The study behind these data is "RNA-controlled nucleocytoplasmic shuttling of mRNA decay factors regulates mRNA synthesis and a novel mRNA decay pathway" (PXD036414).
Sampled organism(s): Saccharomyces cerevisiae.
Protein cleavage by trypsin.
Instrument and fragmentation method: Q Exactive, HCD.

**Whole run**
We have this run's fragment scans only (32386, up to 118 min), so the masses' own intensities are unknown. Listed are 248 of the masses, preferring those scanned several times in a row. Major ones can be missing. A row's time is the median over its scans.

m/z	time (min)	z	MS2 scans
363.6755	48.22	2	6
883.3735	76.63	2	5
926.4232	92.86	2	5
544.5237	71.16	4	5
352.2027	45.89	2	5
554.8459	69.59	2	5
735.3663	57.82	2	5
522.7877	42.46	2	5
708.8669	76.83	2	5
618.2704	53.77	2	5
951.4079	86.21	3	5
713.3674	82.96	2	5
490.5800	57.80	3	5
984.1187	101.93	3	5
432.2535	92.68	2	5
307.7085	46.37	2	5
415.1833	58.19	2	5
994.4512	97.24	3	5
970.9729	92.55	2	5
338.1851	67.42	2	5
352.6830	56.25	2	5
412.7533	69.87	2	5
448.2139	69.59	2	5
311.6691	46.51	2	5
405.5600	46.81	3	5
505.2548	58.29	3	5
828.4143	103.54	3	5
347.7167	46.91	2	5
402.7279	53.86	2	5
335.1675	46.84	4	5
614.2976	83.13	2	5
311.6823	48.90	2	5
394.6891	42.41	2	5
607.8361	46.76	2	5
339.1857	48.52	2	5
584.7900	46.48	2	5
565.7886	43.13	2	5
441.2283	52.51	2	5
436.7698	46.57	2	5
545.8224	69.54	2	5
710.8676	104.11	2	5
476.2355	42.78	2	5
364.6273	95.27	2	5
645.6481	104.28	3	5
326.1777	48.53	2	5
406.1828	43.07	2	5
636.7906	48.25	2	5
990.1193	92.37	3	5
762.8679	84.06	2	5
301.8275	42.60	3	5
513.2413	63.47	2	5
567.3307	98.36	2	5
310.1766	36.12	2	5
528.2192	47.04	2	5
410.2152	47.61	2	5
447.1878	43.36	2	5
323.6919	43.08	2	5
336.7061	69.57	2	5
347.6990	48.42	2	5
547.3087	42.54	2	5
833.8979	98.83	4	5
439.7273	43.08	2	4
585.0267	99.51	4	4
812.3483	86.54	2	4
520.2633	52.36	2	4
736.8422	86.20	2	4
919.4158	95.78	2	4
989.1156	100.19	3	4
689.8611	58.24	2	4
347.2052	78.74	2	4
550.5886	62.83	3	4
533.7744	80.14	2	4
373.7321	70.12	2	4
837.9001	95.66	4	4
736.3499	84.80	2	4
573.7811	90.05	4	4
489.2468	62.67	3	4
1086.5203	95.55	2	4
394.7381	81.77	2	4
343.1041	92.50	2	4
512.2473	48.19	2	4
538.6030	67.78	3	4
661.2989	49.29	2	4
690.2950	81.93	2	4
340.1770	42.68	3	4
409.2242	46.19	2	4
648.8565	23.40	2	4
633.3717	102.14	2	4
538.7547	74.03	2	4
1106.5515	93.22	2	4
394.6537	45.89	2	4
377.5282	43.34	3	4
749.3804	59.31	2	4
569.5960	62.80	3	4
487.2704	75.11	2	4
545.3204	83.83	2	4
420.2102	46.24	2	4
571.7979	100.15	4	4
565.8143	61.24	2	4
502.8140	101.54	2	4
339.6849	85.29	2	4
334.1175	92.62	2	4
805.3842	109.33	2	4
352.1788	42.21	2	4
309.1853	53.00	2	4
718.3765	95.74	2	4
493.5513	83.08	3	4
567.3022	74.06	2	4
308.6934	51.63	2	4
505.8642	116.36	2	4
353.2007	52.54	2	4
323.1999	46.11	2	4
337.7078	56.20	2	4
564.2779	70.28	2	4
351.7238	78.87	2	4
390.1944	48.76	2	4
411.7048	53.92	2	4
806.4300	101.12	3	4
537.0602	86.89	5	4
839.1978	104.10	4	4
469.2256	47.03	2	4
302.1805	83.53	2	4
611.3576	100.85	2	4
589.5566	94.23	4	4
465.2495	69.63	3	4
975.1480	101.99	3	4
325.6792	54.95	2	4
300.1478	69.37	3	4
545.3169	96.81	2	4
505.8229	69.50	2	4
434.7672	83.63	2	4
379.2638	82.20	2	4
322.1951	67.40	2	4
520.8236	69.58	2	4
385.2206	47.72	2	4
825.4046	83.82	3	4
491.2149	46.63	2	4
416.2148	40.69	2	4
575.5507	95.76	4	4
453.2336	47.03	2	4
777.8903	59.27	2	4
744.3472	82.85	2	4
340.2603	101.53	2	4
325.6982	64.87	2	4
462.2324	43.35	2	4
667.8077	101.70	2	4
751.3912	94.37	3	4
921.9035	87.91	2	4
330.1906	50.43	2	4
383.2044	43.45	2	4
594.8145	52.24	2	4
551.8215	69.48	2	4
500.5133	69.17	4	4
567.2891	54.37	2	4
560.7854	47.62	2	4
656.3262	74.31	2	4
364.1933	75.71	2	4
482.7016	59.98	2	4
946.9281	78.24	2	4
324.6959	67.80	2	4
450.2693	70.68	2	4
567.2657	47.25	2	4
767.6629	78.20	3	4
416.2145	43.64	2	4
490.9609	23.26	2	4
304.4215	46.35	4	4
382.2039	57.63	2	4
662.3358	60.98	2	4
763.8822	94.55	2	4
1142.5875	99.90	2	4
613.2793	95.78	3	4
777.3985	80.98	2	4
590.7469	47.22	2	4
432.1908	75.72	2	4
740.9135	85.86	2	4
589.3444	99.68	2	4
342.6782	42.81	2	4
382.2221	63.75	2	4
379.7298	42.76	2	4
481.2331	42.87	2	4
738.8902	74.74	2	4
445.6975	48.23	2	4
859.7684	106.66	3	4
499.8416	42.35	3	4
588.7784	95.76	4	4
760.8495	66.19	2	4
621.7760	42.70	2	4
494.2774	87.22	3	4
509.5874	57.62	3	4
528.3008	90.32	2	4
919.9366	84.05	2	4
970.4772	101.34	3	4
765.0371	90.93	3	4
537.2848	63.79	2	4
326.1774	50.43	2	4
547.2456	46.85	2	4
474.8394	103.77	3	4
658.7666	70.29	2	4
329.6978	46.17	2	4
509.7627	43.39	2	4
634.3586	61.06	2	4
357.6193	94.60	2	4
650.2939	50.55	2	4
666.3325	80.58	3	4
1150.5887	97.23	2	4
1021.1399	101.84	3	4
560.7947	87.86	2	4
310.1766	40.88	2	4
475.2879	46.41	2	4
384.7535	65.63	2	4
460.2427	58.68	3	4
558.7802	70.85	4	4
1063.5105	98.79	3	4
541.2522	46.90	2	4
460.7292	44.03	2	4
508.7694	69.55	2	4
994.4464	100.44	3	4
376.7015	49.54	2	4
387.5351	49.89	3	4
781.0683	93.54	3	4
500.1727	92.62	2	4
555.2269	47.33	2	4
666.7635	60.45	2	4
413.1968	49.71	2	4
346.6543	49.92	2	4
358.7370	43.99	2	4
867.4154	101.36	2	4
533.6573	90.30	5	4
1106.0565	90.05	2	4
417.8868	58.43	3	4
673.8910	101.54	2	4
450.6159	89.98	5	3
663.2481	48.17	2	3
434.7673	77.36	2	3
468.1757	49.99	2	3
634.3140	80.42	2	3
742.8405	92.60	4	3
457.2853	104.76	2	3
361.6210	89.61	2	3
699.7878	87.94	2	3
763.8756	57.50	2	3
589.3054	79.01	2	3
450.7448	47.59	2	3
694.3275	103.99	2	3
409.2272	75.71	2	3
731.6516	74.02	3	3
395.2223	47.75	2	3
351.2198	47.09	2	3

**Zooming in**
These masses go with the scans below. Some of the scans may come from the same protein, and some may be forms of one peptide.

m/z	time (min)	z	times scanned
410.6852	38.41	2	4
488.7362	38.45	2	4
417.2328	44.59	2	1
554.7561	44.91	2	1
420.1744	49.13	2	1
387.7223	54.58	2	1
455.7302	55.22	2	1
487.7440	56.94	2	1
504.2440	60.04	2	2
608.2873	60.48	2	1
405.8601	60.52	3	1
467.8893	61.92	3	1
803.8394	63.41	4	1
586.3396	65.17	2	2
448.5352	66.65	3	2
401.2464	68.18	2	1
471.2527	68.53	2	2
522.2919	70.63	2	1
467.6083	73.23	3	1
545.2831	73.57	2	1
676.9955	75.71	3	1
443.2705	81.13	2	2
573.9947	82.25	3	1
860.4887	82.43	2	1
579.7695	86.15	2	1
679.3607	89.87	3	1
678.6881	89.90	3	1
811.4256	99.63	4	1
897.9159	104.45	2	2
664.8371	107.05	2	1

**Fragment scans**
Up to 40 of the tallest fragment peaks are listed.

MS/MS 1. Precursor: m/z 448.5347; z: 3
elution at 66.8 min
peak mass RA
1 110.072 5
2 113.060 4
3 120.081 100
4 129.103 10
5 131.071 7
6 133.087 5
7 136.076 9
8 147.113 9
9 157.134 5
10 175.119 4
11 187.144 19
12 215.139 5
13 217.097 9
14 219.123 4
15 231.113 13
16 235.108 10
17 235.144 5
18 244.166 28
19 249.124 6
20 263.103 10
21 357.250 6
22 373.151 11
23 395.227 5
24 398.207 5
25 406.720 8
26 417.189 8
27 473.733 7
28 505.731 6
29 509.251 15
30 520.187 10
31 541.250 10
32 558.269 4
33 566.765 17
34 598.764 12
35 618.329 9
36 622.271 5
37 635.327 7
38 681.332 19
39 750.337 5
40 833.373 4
Suggested sequence: FDALM(+15.99)QHM(+15.99)YR (99%)
From: Anaphase-promoting complex subunit CDC16 (CDC16, P09798)
Peak labels: 175.12 y1, 622.27 y4, 750.34 y5, 505.73 y7++, 541.25 y8++, 598.76 y9++, 263.10 b2, 833.37 y6-CH4SO, 473.73 y7-CH4SO++, 509.25 y8-CH4SO++, 566.77 y9-CH4SO++, 235.11 a2, 110.07 imm(H), 120.08 imm(F), 136.08 imm(Y)

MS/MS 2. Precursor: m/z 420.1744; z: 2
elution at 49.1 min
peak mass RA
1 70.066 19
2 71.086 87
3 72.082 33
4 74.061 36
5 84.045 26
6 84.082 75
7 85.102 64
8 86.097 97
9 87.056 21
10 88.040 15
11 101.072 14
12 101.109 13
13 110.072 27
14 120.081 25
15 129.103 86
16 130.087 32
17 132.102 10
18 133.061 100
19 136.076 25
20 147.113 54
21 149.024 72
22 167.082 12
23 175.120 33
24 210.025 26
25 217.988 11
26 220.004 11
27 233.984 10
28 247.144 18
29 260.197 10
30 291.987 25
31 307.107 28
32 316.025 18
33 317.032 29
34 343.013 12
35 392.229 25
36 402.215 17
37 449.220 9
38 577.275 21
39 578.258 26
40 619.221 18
Suggested sequence: unassigned

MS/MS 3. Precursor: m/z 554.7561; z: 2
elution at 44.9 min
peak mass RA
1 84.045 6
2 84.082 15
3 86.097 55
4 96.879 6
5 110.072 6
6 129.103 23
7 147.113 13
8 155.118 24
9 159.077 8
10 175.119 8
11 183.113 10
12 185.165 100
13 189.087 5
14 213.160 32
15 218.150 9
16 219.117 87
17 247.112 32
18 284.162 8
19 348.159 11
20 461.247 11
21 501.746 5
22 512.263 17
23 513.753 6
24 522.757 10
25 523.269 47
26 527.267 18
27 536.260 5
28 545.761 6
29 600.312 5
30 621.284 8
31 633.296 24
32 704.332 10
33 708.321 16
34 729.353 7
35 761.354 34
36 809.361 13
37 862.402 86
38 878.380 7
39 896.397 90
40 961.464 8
Suggested sequence: M(+15.99)VTGAGDNTAR (99%)
From: Ribosome assembly protein 4 (RSA4, P25382)
Peak labels: 175.12 y1, 461.25 y4, 633.30 y6, 704.33 y7, 761.35 y8, 862.40 y9, 961.46 y10, 247.11 b2, 348.16 b3, 183.11 b2-CH4SO, 284.16 b3-CH4SO, 219.12 a2, 522.76 p-CH4SO++
Looks chimeric with: VISTSGSNSEK, charge 2, m/z 554.78; its peaks: 147.11 y1, 213.16 b2, 621.28 y6, 708.32 y7, 809.36 y8, 896.40 y9

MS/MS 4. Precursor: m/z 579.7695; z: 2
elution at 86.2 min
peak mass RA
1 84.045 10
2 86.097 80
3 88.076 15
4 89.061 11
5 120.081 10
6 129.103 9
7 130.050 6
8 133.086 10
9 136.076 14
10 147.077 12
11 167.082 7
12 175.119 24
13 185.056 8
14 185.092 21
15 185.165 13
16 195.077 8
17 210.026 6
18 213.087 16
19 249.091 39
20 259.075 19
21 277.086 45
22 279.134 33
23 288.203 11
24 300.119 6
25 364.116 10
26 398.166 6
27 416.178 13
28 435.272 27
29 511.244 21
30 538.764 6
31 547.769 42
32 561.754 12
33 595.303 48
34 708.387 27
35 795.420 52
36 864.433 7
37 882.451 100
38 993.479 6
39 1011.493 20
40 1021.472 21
Suggested sequence: M(+15.99)ESSLC(+57.02)FLR (99%)
From: Anaphase-promoting complex subunit CDC16 (CDC16, P09798)
Peak labels: 175.12 y1, 288.20 y2, 435.27 y3, 595.30 y4, 708.39 y5, 795.42 y6, 882.45 y7, 1011.49 y8, 277.09 b2, 364.12 b3, 864.43 y7-H2O, 993.48 y8-H2O, 213.09 b2-CH4SO, 259.08 b2-H2O, 300.12 b3-CH4SO, 249.09 a2, 547.77 p-CH4SO++, 84.05 imm(E-H2O), 86.10 imm(L/I), 120.08 imm(F)

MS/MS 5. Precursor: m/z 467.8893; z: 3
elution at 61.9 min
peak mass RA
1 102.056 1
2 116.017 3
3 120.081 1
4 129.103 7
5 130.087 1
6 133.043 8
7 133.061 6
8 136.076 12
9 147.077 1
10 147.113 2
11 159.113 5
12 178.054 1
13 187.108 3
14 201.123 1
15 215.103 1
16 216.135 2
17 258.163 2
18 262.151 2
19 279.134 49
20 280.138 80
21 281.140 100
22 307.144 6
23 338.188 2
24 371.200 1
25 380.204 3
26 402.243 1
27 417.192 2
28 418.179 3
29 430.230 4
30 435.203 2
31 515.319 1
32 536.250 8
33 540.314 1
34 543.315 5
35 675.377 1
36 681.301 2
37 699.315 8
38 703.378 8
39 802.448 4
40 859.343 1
Suggested sequence: SKVDIC(+57.02)YTQC(+57.02)K (99%)
From: Anaphase-promoting complex subunit CDC16 (CDC16, P09798)
Peak labels: 147.11 y1, 307.14 y2, 435.20 y3, 536.25 y4, 699.32 y5, 859.34 y6, 216.14 b2, 430.23 b4, 543.32 b5, 129.10 y1-H2O, 130.09 y1-NH3, 417.19 y3-H2O, 418.18 y3-NH3, 681.30 y5-H2O, 515.32 a5, 133.04 imm(C(cam)), 136.08 imm(Y)

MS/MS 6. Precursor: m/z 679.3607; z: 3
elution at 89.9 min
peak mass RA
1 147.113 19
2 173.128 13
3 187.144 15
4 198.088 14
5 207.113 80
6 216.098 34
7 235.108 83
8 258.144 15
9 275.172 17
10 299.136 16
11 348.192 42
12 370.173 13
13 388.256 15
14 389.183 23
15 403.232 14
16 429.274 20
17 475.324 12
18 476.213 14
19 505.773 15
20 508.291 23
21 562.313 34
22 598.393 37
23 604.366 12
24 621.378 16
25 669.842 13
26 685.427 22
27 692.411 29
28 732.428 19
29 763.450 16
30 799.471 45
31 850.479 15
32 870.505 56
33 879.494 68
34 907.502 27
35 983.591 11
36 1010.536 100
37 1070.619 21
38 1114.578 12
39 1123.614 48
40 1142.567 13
Suggested sequence: TNTATSPYQSLANSPLIQK at M+2 (99%)
From: Anaphase-promoting complex subunit CDC16 (CDC16, P09798)
Peak labels: 147.11 y1, 275.17 y2, 388.26 y3, 598.39 y5, 685.43 y6, 799.47 y7, 870.51 y8, 983.59 y9, 1070.62 y10, 216.10 b2, 258.14 y2-NH3, 198.09 b2-H2O, 299.14 b3-H2O, 370.17 b4-H2O, 389.18 internal PYQ, 476.21 internal SPYQ

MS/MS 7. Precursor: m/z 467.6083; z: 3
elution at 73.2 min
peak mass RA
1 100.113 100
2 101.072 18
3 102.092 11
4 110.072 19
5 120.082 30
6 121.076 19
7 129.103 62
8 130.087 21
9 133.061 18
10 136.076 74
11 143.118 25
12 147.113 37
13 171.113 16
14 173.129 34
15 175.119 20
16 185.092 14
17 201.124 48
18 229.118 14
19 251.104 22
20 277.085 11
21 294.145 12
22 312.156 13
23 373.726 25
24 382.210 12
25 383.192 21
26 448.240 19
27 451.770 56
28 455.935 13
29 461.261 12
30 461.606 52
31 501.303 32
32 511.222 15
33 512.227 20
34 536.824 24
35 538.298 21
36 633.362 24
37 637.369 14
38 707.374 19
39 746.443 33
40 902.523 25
Suggested sequence: QTVAVGVIK(+57.02)SVDK (75%)
From: Elongation factor 1-alpha (TEF1, P02994), if the peptide is right
Peak labels: 147.11 y1, 448.24 y4, 633.36 y5, 746.44 y6, 373.73 y6++, 902.52 y8, 451.77 y8++, 501.30 y9++, 536.82 y10++, 129.10 y1-H2O, 130.09 y1-NH3, 312.16 b3-NH3, 382.21 b4-H2O, 383.19 b4-NH3, 538.30 b6-H2O, 637.37 b7-H2O, 101.07 a1, 461.61 p-H2O+++, 143.12 internal VA-CO, 171.11 internal VA, 173.13 internal TV-CO, 201.12 internal TV

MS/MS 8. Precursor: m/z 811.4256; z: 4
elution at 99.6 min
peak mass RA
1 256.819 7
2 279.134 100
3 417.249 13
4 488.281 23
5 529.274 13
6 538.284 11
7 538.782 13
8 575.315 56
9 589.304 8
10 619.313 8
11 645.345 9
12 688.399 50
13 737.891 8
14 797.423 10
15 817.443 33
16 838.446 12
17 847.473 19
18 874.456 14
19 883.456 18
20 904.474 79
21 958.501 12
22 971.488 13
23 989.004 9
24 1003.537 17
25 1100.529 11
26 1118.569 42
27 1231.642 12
Suggested sequence: LGHNGPLTTTTLTTTTTATQLDVSELSAIER (90%)
From: Anaphase-promoting complex subunit CDC16 (CDC16, P09798)
Peak labels: 417.25 y3, 488.28 y4, 575.32 y5, 688.40 y6, 817.44 y7, 904.47 y8, 1003.54 y9, 1118.57 y10, 1231.64 y11, 538.28 b11-H2O++, 645.35 b13-H2O++, 883.46 b18-NH3++, 538.78 b11-H2O++ 13C

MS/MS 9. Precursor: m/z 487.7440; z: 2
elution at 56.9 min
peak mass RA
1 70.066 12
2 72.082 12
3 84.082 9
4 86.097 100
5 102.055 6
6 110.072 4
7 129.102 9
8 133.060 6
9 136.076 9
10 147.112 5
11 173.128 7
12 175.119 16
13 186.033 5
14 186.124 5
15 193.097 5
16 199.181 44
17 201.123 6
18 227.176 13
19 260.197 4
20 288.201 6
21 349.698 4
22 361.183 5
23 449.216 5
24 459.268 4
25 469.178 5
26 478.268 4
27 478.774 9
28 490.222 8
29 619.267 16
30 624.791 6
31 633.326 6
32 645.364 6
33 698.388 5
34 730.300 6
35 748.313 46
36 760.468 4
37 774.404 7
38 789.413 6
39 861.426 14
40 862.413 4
Suggested sequence: LLEEEERG (99%)
From: GDP-Man:Man(3)GlcNAc(2)-PP-Dol alpha-1,2-mannosyltransferase (ALG11, P53954)
Peak labels: 361.18 y3, 490.22 y4, 619.27 y5, 748.31 y6, 227.18 b2, 730.30 y6-H2O, 199.18 a2, 86.10 imm(L/I), 102.06 imm(E)

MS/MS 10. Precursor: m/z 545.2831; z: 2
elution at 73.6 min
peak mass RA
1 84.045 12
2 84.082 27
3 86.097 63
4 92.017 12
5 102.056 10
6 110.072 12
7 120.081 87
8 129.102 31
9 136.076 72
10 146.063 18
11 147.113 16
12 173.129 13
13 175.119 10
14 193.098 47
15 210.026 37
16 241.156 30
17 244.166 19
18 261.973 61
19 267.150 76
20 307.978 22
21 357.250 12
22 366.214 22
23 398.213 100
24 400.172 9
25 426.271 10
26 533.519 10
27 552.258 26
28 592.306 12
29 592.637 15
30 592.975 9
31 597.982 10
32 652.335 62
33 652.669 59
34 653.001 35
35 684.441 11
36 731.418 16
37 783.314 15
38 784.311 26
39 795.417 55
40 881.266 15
Suggested sequence: FFPGM(+15.99)HLPK (98%)
From: Anaphase-promoting complex subunit CDC16 (CDC16, P09798)
Peak labels: 147.11 y1, 244.17 y2, 357.25 y3, 795.42 y7, 398.21 y7++, 129.10 y1-H2O, 731.42 y7-CH4SO, 366.21 y7-CH4SO++, 267.15 a2, 552.26 internal PGM(+15.99)HL, 84.08 imm(K-NH3), 86.10 imm(L/I), 110.07 imm(H), 120.08 imm(F)

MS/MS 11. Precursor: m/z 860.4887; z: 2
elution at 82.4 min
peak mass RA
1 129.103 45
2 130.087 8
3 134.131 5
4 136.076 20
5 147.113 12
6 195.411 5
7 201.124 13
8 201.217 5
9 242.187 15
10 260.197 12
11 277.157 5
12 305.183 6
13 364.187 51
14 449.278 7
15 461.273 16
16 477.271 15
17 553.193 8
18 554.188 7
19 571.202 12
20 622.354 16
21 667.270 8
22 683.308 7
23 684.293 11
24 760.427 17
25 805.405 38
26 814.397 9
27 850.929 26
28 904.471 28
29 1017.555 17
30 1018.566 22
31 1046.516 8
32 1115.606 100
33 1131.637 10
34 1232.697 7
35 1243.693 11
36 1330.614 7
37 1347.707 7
Suggested sequence: SLYLKPNNSSATALLK (99%)
From: Anaphase-promoting complex subunit CDC16 (CDC16, P09798)
Peak labels: 147.11 y1, 260.20 y2, 1115.61 y11, 1243.69 y12, 622.35 y12++, 760.43 y14++, 201.12 b2, 364.19 b3, 477.27 b4, 129.10 y1-H2O, 130.09 y1-NH3, 242.19 y2-H2O, 449.28 a4, 277.16 internal LY, 136.08 imm(Y)

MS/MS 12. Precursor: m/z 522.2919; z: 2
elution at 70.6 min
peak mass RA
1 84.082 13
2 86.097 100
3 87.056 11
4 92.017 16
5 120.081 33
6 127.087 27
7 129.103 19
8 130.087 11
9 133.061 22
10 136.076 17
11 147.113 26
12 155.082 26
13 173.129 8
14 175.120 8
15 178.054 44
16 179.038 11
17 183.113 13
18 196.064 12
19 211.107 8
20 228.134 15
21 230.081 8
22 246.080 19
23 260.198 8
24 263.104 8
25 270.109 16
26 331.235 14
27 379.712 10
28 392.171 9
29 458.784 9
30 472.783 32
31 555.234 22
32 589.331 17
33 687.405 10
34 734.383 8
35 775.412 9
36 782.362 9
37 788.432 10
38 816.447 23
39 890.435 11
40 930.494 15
Suggested sequence: LNENEIAIK (99%)
From: Anaphase-promoting complex subunit CDC16 (CDC16, P09798)
Peak labels: 147.11 y1, 260.20 y2, 331.24 y3, 687.41 y6, 816.45 y7, 930.49 y8, 228.13 b2, 129.10 y1-H2O, 130.09 y1-NH3, 211.11 b2-NH3, 84.08 imm(K-NH3), 86.10 imm(L/I), 87.06 imm(N)

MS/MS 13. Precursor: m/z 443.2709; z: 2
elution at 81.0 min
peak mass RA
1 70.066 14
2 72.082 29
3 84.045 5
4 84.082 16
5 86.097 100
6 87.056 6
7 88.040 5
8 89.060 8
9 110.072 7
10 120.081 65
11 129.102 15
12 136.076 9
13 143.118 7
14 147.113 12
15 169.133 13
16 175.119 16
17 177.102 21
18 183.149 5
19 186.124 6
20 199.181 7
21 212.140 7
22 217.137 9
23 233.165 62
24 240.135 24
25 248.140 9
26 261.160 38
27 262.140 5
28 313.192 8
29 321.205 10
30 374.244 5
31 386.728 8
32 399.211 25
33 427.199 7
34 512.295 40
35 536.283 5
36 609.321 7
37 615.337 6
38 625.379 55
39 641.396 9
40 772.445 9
Suggested sequence: LFLLSHR (99%)
From: Anaphase-promoting complex subunit CDC16 (CDC16, P09798)
Peak labels: 175.12 y1, 399.21 y3, 512.30 y4, 625.38 y5, 313.19 y5++, 772.45 y6, 386.73 y6++, 261.16 b2, 374.24 b3, 248.14 y4-NH3++, 233.17 a2, 86.10 imm(L/I), 110.07 imm(H), 120.08 imm(F)

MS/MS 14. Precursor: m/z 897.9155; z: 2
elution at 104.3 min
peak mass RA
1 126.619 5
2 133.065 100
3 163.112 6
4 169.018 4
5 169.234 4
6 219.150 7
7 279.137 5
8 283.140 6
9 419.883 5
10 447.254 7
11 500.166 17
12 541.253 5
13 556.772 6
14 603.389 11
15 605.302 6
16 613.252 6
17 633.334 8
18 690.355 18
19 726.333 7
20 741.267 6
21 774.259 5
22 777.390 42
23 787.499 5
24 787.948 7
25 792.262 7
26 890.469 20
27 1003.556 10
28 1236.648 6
Suggested sequence: no peptide assigned

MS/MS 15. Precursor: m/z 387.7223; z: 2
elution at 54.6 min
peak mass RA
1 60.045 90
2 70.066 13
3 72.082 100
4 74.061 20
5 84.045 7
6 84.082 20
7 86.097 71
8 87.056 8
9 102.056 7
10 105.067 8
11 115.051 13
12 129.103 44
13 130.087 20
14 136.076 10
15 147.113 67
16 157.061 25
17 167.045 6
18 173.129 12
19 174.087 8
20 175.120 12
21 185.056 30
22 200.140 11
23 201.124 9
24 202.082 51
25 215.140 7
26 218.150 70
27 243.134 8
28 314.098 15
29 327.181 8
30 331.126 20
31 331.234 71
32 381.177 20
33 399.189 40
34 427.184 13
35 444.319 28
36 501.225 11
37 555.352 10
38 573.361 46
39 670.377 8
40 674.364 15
Suggested sequence: SNEILAK (99%)
From: Anaphase-promoting complex subunit CDC16 (CDC16, P09798)
Peak labels: 147.11 y1, 218.15 y2, 331.23 y3, 444.32 y4, 573.36 y5, 202.08 b2, 331.13 b3, 129.10 y1-H2O, 130.09 y1-NH3, 200.14 y2-H2O, 201.12 y2-NH3, 555.35 y5-H2O, 670.38 y6-NH3, 185.06 b2-NH3, 314.10 b3-NH3, 427.18 b4-NH3, 60.05 a1, 174.09 a2, 215.14 internal EI-CO, 243.13 internal EI, 84.05 imm(E-H2O), 84.08 imm(K-NH3), 86.10 imm(L/I), 87.06 imm(N), 102.06 imm(E)

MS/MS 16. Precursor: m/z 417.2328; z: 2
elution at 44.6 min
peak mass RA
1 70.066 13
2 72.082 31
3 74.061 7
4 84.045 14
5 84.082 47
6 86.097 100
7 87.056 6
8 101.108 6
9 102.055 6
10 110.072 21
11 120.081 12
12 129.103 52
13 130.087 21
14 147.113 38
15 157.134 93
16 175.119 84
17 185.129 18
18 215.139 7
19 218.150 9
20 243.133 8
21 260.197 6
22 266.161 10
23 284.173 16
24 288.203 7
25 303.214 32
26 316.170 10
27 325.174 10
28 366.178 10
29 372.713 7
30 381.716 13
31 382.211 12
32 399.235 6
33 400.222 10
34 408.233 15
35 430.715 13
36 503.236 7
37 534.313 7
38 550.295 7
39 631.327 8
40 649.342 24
Suggested sequence: AIDHLHK (90%)
From: Anaphase-promoting complex subunit CDC16 (CDC16, P09798)
Peak labels: 147.11 y1, 284.17 y2, 534.31 y4, 649.34 y5, 325.17 y5++, 381.72 y6++, 185.13 b2, 550.30 b5, 129.10 y1-H2O, 130.09 y1-NH3, 266.16 y2-H2O, 631.33 y5-H2O, 316.17 y5-H2O++, 372.71 y6-H2O++, 157.13 a2, 408.23 p-H2O++, 366.18 internal IDH, 503.24 internal DHLH, 84.08 imm(K-NH3), 86.10 imm(L/I), 101.11 imm(K), 110.07 imm(H)

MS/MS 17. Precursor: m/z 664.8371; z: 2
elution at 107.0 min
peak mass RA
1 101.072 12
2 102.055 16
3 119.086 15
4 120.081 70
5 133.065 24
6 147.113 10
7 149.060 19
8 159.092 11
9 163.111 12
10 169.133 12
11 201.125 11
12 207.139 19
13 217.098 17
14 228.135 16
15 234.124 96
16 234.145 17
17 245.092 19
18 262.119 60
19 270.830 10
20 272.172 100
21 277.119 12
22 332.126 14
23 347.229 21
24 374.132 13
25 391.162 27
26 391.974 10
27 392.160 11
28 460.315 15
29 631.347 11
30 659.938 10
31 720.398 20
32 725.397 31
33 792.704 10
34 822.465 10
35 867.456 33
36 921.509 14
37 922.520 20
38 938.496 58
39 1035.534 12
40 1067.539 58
Suggested sequence: NFEAFEMLLSK (90%)
From: Anaphase-promoting complex subunit CDC16 (CDC16, P09798)
Peak labels: 147.11 y1, 234.15 y2, 347.23 y3, 460.32 y4, 720.40 y6, 867.46 y7, 938.50 y8, 1067.54 y9, 262.12 b2, 391.16 b3, 245.09 b2-NH3, 374.13 b3-NH3, 234.12 a2, 201.13 internal LS, 277.12 internal FE, 102.06 imm(E), 120.08 imm(F)

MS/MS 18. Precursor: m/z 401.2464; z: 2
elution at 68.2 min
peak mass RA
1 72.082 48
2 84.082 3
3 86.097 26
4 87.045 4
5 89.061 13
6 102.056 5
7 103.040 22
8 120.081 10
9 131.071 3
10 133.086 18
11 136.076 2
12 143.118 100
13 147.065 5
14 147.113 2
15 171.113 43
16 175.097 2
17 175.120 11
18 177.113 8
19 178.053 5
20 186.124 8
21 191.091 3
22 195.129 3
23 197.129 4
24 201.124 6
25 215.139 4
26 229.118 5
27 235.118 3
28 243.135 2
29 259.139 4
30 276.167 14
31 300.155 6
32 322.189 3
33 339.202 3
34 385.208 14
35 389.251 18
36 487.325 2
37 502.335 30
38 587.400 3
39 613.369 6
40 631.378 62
Suggested sequence: AVELITR (99%)
From: Anaphase-promoting complex subunit CDC16 (CDC16, P09798)
Peak labels: 175.12 y1, 276.17 y2, 389.25 y3, 502.34 y4, 631.38 y5, 171.11 b2, 300.16 b3, 259.14 y2-NH3, 613.37 y5-H2O, 143.12 a2, 197.13 internal IT-H2O, 201.12 internal VE-CO, 215.14 internal IT, 229.12 internal VE, 243.14 internal EL, 72.08 imm(V), 86.10 imm(L/I), 102.06 imm(E)

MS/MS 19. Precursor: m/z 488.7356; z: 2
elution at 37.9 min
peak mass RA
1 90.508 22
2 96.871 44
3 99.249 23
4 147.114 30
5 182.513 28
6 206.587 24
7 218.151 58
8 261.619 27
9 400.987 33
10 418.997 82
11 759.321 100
Suggested sequence: RGNVC(+57.02)GDAK (90%)
From: Elongation factor 1-alpha (TEF1, P02994)
Peak labels: 147.11 y1, 218.15 y2, 759.32 b7

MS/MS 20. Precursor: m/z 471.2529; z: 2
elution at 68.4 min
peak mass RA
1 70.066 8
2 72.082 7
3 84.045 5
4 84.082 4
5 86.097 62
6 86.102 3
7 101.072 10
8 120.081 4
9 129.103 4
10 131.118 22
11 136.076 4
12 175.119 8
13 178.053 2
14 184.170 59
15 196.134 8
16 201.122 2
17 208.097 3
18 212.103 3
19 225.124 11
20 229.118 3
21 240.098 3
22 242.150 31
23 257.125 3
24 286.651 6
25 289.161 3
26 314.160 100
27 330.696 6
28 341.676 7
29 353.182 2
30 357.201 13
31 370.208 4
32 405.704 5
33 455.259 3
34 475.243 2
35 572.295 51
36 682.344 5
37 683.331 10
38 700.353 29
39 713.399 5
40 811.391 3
Suggested sequence: LQQPWNR (99%)
From: Anaphase-promoting complex subunit CDC16 (CDC16, P09798)
Peak labels: 175.12 y1, 289.16 y2, 475.24 y3, 572.30 y4, 286.65 y4++, 700.35 y5, 242.15 b2, 370.21 b3, 683.33 y5-NH3, 811.39 y6-NH3, 225.12 b2-NH3, 353.18 b3-NH3, 257.13 internal QQ, 70.07 imm(P), 84.05 imm(Q-NH3), 86.10 imm(L/I), 101.07 imm(Q)

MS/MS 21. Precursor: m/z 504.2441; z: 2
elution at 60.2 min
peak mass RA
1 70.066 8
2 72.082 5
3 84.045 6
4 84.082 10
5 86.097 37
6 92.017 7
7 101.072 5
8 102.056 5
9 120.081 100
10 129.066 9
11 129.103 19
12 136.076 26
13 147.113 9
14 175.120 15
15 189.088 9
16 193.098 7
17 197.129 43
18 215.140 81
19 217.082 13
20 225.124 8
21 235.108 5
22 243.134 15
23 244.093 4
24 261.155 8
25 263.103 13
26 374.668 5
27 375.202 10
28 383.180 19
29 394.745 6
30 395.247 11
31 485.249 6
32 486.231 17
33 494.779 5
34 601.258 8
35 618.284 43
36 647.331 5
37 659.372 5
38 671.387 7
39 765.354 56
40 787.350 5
Suggested sequence: EIFDQNNK (99%)
From: Anaphase-promoting complex subunit CDC16 (CDC16, P09798)
Peak labels: 147.11 y1, 261.16 y2, 375.20 y3, 618.28 y5, 765.35 y6, 383.18 y6++, 243.13 b2, 129.10 y1-H2O, 485.25 y4-H2O, 486.23 y4-NH3, 601.26 y5-NH3, 374.67 y6-NH3++, 225.12 b2-H2O, 102.06 a1, 215.14 a2, 235.11 internal FD-CO, 244.09 internal DQ, 263.10 internal FD, 84.05 imm(E-H2O), 84.08 imm(K-NH3), 86.10 imm(L/I), 101.07 imm(Q), 120.08 imm(F)

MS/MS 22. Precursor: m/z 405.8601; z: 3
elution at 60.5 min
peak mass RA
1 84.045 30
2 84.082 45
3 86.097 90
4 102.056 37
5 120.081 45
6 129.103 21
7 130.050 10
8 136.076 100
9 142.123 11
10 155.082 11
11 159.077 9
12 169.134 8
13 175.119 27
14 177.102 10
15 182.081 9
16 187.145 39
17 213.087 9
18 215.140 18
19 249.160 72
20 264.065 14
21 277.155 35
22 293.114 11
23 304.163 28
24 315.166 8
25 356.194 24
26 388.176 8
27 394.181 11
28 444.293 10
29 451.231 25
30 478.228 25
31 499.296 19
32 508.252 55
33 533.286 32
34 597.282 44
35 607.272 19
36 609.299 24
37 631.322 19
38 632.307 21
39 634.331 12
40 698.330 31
Suggested sequence: KGEYETGFER (99%)
From: Eukaryotic peptide chain release factor GTP-binding subunit (SUP35, P05453)
Peak labels: 175.12 y1, 304.16 y2, 451.23 y3, 508.25 y4, 609.30 y5, 315.17 b3, 478.23 b4, 607.27 b5, 84.05 imm(E-H2O), 84.08 imm(K-NH3), 102.06 imm(E), 120.08 imm(F), 136.08 imm(Y)

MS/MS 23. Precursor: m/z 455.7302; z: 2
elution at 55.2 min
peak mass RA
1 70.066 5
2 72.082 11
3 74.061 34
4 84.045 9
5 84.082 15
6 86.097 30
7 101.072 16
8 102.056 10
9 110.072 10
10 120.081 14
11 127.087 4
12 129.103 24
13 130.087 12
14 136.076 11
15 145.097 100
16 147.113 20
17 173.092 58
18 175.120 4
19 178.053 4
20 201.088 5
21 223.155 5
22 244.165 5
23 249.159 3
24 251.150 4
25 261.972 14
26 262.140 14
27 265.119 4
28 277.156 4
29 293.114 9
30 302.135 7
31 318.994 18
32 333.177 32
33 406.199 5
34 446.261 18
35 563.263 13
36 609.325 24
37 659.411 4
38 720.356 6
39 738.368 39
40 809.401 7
Suggested sequence: TAEYIADK (99%)
From: Anaphase-promoting complex subunit CDC16 (CDC16, P09798)
Peak labels: 147.11 y1, 262.14 y2, 333.18 y3, 446.26 y4, 609.33 y5, 738.37 y6, 809.40 y7, 173.09 b2, 302.14 b3, 129.10 y1-H2O, 130.09 y1-NH3, 720.36 y6-H2O, 74.06 a1, 145.10 a2, 201.09 internal AE, 249.16 internal YI-CO, 265.12 internal EY-CO, 277.16 internal YI, 293.11 internal EY, 406.20 internal EYI, 84.05 imm(E-H2O), 84.08 imm(K-NH3), 86.10 imm(L/I), 102.06 imm(E), 136.08 imm(Y)

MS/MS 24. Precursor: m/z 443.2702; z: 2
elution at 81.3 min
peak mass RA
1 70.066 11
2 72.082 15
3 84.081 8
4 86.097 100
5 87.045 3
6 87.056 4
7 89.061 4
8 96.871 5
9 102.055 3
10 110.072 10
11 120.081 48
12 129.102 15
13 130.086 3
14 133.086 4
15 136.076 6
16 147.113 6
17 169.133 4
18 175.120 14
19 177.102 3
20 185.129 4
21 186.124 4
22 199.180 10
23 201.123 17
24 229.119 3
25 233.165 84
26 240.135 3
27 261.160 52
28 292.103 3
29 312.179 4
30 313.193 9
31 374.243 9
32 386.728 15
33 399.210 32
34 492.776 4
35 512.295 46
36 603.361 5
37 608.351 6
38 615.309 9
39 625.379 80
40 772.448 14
Same precursor as scan 13 and at about the same time. Shared peaks include scan 13's b3, y1, y3, y4, y5, y5++, y6 and y6++.
Suggested sequence: LFLLSHR (99%)
From: Anaphase-promoting complex subunit CDC16 (CDC16, P09798)
Peak labels: 175.12 y1, 312.18 y2, 399.21 y3, 512.30 y4, 625.38 y5, 313.19 y5++, 772.45 y6, 386.73 y6++, 261.16 b2, 374.24 b3, 608.35 y5-NH3, 233.17 a2, 201.12 internal LS, 86.10 imm(L/I), 110.07 imm(H), 120.08 imm(F)

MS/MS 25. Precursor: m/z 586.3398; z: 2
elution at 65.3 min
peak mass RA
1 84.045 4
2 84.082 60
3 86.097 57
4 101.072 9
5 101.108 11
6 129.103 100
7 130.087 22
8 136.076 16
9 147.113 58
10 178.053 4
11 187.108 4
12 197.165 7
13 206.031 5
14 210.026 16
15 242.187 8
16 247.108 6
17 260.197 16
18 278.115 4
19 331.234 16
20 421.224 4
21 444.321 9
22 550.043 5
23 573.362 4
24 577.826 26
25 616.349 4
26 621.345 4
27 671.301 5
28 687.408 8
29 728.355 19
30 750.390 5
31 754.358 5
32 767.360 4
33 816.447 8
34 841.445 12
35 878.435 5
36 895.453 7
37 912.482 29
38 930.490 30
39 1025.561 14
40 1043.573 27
Against scan 12, this peptide measures about 128.10 Da heavier. The peaks in common include scan 12's y1, y2, y3, y6, y7 and y8.
Suggested sequence: KLNENEIAIK (99%)
From: Anaphase-promoting complex subunit CDC16 (CDC16, P09798)
Peak labels: 147.11 y1, 260.20 y2, 331.23 y3, 444.32 y4, 573.36 y5, 687.41 y6, 816.45 y7, 930.49 y8, 1043.57 y9, 242.19 b2, 728.36 b6, 841.45 b7, 421.22 b7++, 912.48 b8, 1025.56 b9, 129.10 y1-H2O, 130.09 y1-NH3, 895.45 b8-NH3, 101.11 a1, 577.83 p-NH3++, 84.05 imm(E-H2O), 84.08 imm(K-NH3), 86.10 imm(L/I)

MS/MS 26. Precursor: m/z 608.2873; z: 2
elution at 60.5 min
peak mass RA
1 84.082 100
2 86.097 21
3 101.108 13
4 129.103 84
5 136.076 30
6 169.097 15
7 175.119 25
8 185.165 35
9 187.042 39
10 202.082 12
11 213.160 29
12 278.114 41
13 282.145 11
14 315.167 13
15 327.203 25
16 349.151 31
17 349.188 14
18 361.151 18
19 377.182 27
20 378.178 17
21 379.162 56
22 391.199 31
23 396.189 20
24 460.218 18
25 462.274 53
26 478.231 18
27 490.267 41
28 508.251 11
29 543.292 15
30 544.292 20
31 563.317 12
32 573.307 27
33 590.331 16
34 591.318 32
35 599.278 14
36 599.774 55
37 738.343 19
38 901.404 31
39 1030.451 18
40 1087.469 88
The same neutral mass as scan 22, at another charge and at about the same time. Shared peaks include that scan's b3, b4, y1 and y4.
Suggested sequence: KGEYETGFER (99%)
From: Eukaryotic peptide chain release factor GTP-binding subunit (SUP35, P05453)
Peak labels: 175.12 y1, 508.25 y4, 738.34 y6, 901.40 y7, 1030.45 y8, 1087.47 y9, 315.17 b3, 478.23 b4, 169.10 b2-NH3, 460.22 b4-H2O, 101.11 a1, 599.28 p-H2O++, 599.77 p-NH3++, 84.08 imm(K-NH3), 136.08 imm(Y)

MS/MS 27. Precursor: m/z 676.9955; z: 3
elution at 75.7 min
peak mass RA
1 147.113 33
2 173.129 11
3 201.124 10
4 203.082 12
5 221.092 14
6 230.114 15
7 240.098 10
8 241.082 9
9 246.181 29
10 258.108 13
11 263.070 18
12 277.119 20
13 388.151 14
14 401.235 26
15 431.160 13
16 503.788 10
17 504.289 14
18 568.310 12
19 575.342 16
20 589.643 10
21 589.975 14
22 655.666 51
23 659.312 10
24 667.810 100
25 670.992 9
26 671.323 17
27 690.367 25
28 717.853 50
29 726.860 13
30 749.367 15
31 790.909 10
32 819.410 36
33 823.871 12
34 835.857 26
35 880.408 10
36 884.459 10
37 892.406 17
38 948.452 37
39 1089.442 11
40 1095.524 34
Suggested sequence: M(+15.99)DSVKW(+15.99)DESRFQEIVK (75%)
From: Elongation factor 1-alpha (TEF1, P02994), if the peptide is right
Peak labels: 147.11 y1, 246.18 y2, 503.79 y8++, 568.31 y9++, 726.86 y11++, 790.91 y12++, 589.64 y14+++, 263.07 b2, 835.86 b13++, 892.41 b14++, 717.85 y11-H2O++, 431.16 b4-H2O, 655.67 p-CH4SO+++, 670.99 p-H2O+++, 671.32 p-NH3+++, 589.98 y14+++ 13C

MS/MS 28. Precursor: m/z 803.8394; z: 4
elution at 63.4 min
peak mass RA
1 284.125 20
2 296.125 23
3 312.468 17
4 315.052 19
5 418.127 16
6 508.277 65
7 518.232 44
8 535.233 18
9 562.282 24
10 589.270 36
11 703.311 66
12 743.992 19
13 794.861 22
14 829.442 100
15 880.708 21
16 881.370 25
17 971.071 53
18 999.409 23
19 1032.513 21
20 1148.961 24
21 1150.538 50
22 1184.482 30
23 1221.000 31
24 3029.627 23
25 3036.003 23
Suggested sequence: DSVDGVVRDEDNDEDVHNNGDAAANANNDR (60%)
From: Anaphase-promoting complex subunit CDC16 (CDC16, P09798), if the peptide is right
Peak labels: 518.23 y4, 589.27 y5, 703.31 y6, 880.71 y24+++, 971.07 y27+++, 1148.96 b21++, 1184.48 b22++, 284.13 b3-H2O

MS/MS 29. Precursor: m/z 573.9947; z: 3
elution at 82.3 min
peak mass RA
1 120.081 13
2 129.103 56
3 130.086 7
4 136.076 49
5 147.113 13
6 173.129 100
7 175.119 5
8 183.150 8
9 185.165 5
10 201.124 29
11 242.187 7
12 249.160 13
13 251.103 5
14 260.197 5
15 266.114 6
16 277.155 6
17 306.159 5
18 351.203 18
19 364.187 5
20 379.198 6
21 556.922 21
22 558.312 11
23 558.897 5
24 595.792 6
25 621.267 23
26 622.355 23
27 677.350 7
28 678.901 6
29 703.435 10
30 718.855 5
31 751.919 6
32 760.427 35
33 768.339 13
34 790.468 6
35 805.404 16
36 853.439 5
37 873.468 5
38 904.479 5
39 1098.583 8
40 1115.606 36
The same neutral mass as scan 11, at another charge and at about the same time. Recurring here: that scan's b2, b3, y1, y2, y11, y12++ and y14++.
Suggested sequence: SLYLKPNNSSATALLK (99%)
From: Anaphase-promoting complex subunit CDC16 (CDC16, P09798)
Peak labels: 147.11 y1, 260.20 y2, 703.44 y7, 790.47 y8, 1115.61 y11, 558.31 y11++, 622.36 y12++, 678.90 y13++, 760.43 y14++, 201.12 b2, 364.19 b3, 129.10 y1-H2O, 130.09 y1-NH3, 242.19 y2-H2O, 1098.58 y11-NH3, 751.92 y14-NH3++, 173.13 a2, 249.16 internal LY-CO, 277.16 internal LY, 136.08 imm(Y)

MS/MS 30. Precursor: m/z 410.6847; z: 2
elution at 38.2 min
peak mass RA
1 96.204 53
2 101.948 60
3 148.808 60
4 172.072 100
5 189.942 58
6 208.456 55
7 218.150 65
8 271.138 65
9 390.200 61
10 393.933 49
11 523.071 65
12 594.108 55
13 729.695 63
Suggested sequence: GNVC(+57.02)GDAK (99%)
From: Elongation factor 1-alpha (TEF1, P02994)
Peak labels: 218.15 y2, 390.20 y4, 172.07 b2, 271.14 b3

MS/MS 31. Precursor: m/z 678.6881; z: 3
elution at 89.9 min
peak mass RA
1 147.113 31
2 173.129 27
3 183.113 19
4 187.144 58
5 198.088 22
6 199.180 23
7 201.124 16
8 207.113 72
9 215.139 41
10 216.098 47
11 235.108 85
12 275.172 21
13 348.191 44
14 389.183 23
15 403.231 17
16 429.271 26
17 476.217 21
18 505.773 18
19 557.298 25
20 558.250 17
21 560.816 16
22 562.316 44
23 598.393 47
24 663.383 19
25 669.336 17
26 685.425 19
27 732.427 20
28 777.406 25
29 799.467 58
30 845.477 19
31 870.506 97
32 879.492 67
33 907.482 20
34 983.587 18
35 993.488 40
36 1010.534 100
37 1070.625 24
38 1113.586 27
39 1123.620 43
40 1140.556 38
Suggested sequence: TNTATSPYQSLANSPLIQK (99%)
From: Anaphase-promoting complex subunit CDC16 (CDC16, P09798)
Peak labels: 147.11 y1, 275.17 y2, 598.39 y5, 685.43 y6, 799.47 y7, 870.51 y8, 983.59 y9, 1070.63 y10, 216.10 b2, 198.09 b2-H2O, 558.25 b6-H2O, 389.18 internal PYQ, 476.22 internal SPYQ

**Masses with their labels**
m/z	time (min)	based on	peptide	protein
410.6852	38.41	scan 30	GNVC(+57.02)GDAK	TEF1
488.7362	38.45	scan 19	RGNVC(+57.02)GDAK	TEF1
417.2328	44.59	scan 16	AIDHLHK	CDC16
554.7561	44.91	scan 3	M(+15.99)VTGAGDNTAR	RSA4
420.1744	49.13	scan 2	unknown	-
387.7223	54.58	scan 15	SNEILAK	CDC16
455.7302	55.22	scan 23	TAEYIADK	CDC16
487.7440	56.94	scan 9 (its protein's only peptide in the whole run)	LLEEEERG	ALG11 (rests on one peptide)
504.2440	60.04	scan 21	EIFDQNNK	CDC16
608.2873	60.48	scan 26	KGEYETGFER	SUP35
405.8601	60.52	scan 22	KGEYETGFER	SUP35
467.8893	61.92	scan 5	SKVDIC(+57.02)YTQC(+57.02)K	CDC16
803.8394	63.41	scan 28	DSVDGVVRDEDNDEDVHNNGDAAANANNDR (uncertain)	CDC16, if the peptide is right
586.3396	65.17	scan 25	KLNENEIAIK	CDC16
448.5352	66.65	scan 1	FDALM(+15.99)QHM(+15.99)YR	CDC16
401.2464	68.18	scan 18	AVELITR	CDC16
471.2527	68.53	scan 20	LQQPWNR	CDC16
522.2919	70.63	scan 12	LNENEIAIK	CDC16
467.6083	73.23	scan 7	QTVAVGVIK(+57.02)SVDK (uncertain)	TEF1, if the peptide is right
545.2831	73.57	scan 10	FFPGM(+15.99)HLPK	CDC16
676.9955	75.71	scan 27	M(+15.99)DSVKW(+15.99)DESRFQEIVK (uncertain)	TEF1, if the peptide is right
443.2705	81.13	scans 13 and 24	LFLLSHR	CDC16
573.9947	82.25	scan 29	SLYLKPNNSSATALLK	CDC16
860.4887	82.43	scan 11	SLYLKPNNSSATALLK	CDC16
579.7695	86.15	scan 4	M(+15.99)ESSLC(+57.02)FLR	CDC16
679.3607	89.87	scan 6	TNTATSPYQSLANSPLIQK at M+2	CDC16
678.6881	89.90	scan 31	TNTATSPYQSLANSPLIQK	CDC16
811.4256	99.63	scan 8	LGHNGPLTTTTLTTTTTATQLDVSELSAIER	CDC16
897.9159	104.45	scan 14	unknown	-
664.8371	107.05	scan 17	NFEAFEMLLSK	CDC16

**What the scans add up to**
- Scans 1, 4, 5, 6, 8, 10, 11, 12, 13, 15, 16, 17, 18, 20, 21, 23, 24, 25, 29 and 31: 17 peptides of Anaphase-promoting complex subunit CDC16 (CDC16, P09798). These scans cover residues 83-108, 202-232, 238-255, 282-288, 357-365, 392-402, 449-455, 468-478, 516-522, 594-602, 686-695, 727-749 and 806-813 of its 840 residues. Scan 28 may belong here too.
- Scans 19 and 30: 2 peptides of Elongation factor 1-alpha (TEF1, P02994). These scans cover residues 320-328 of its 458 residues. Scans 7 and 27 may belong here too.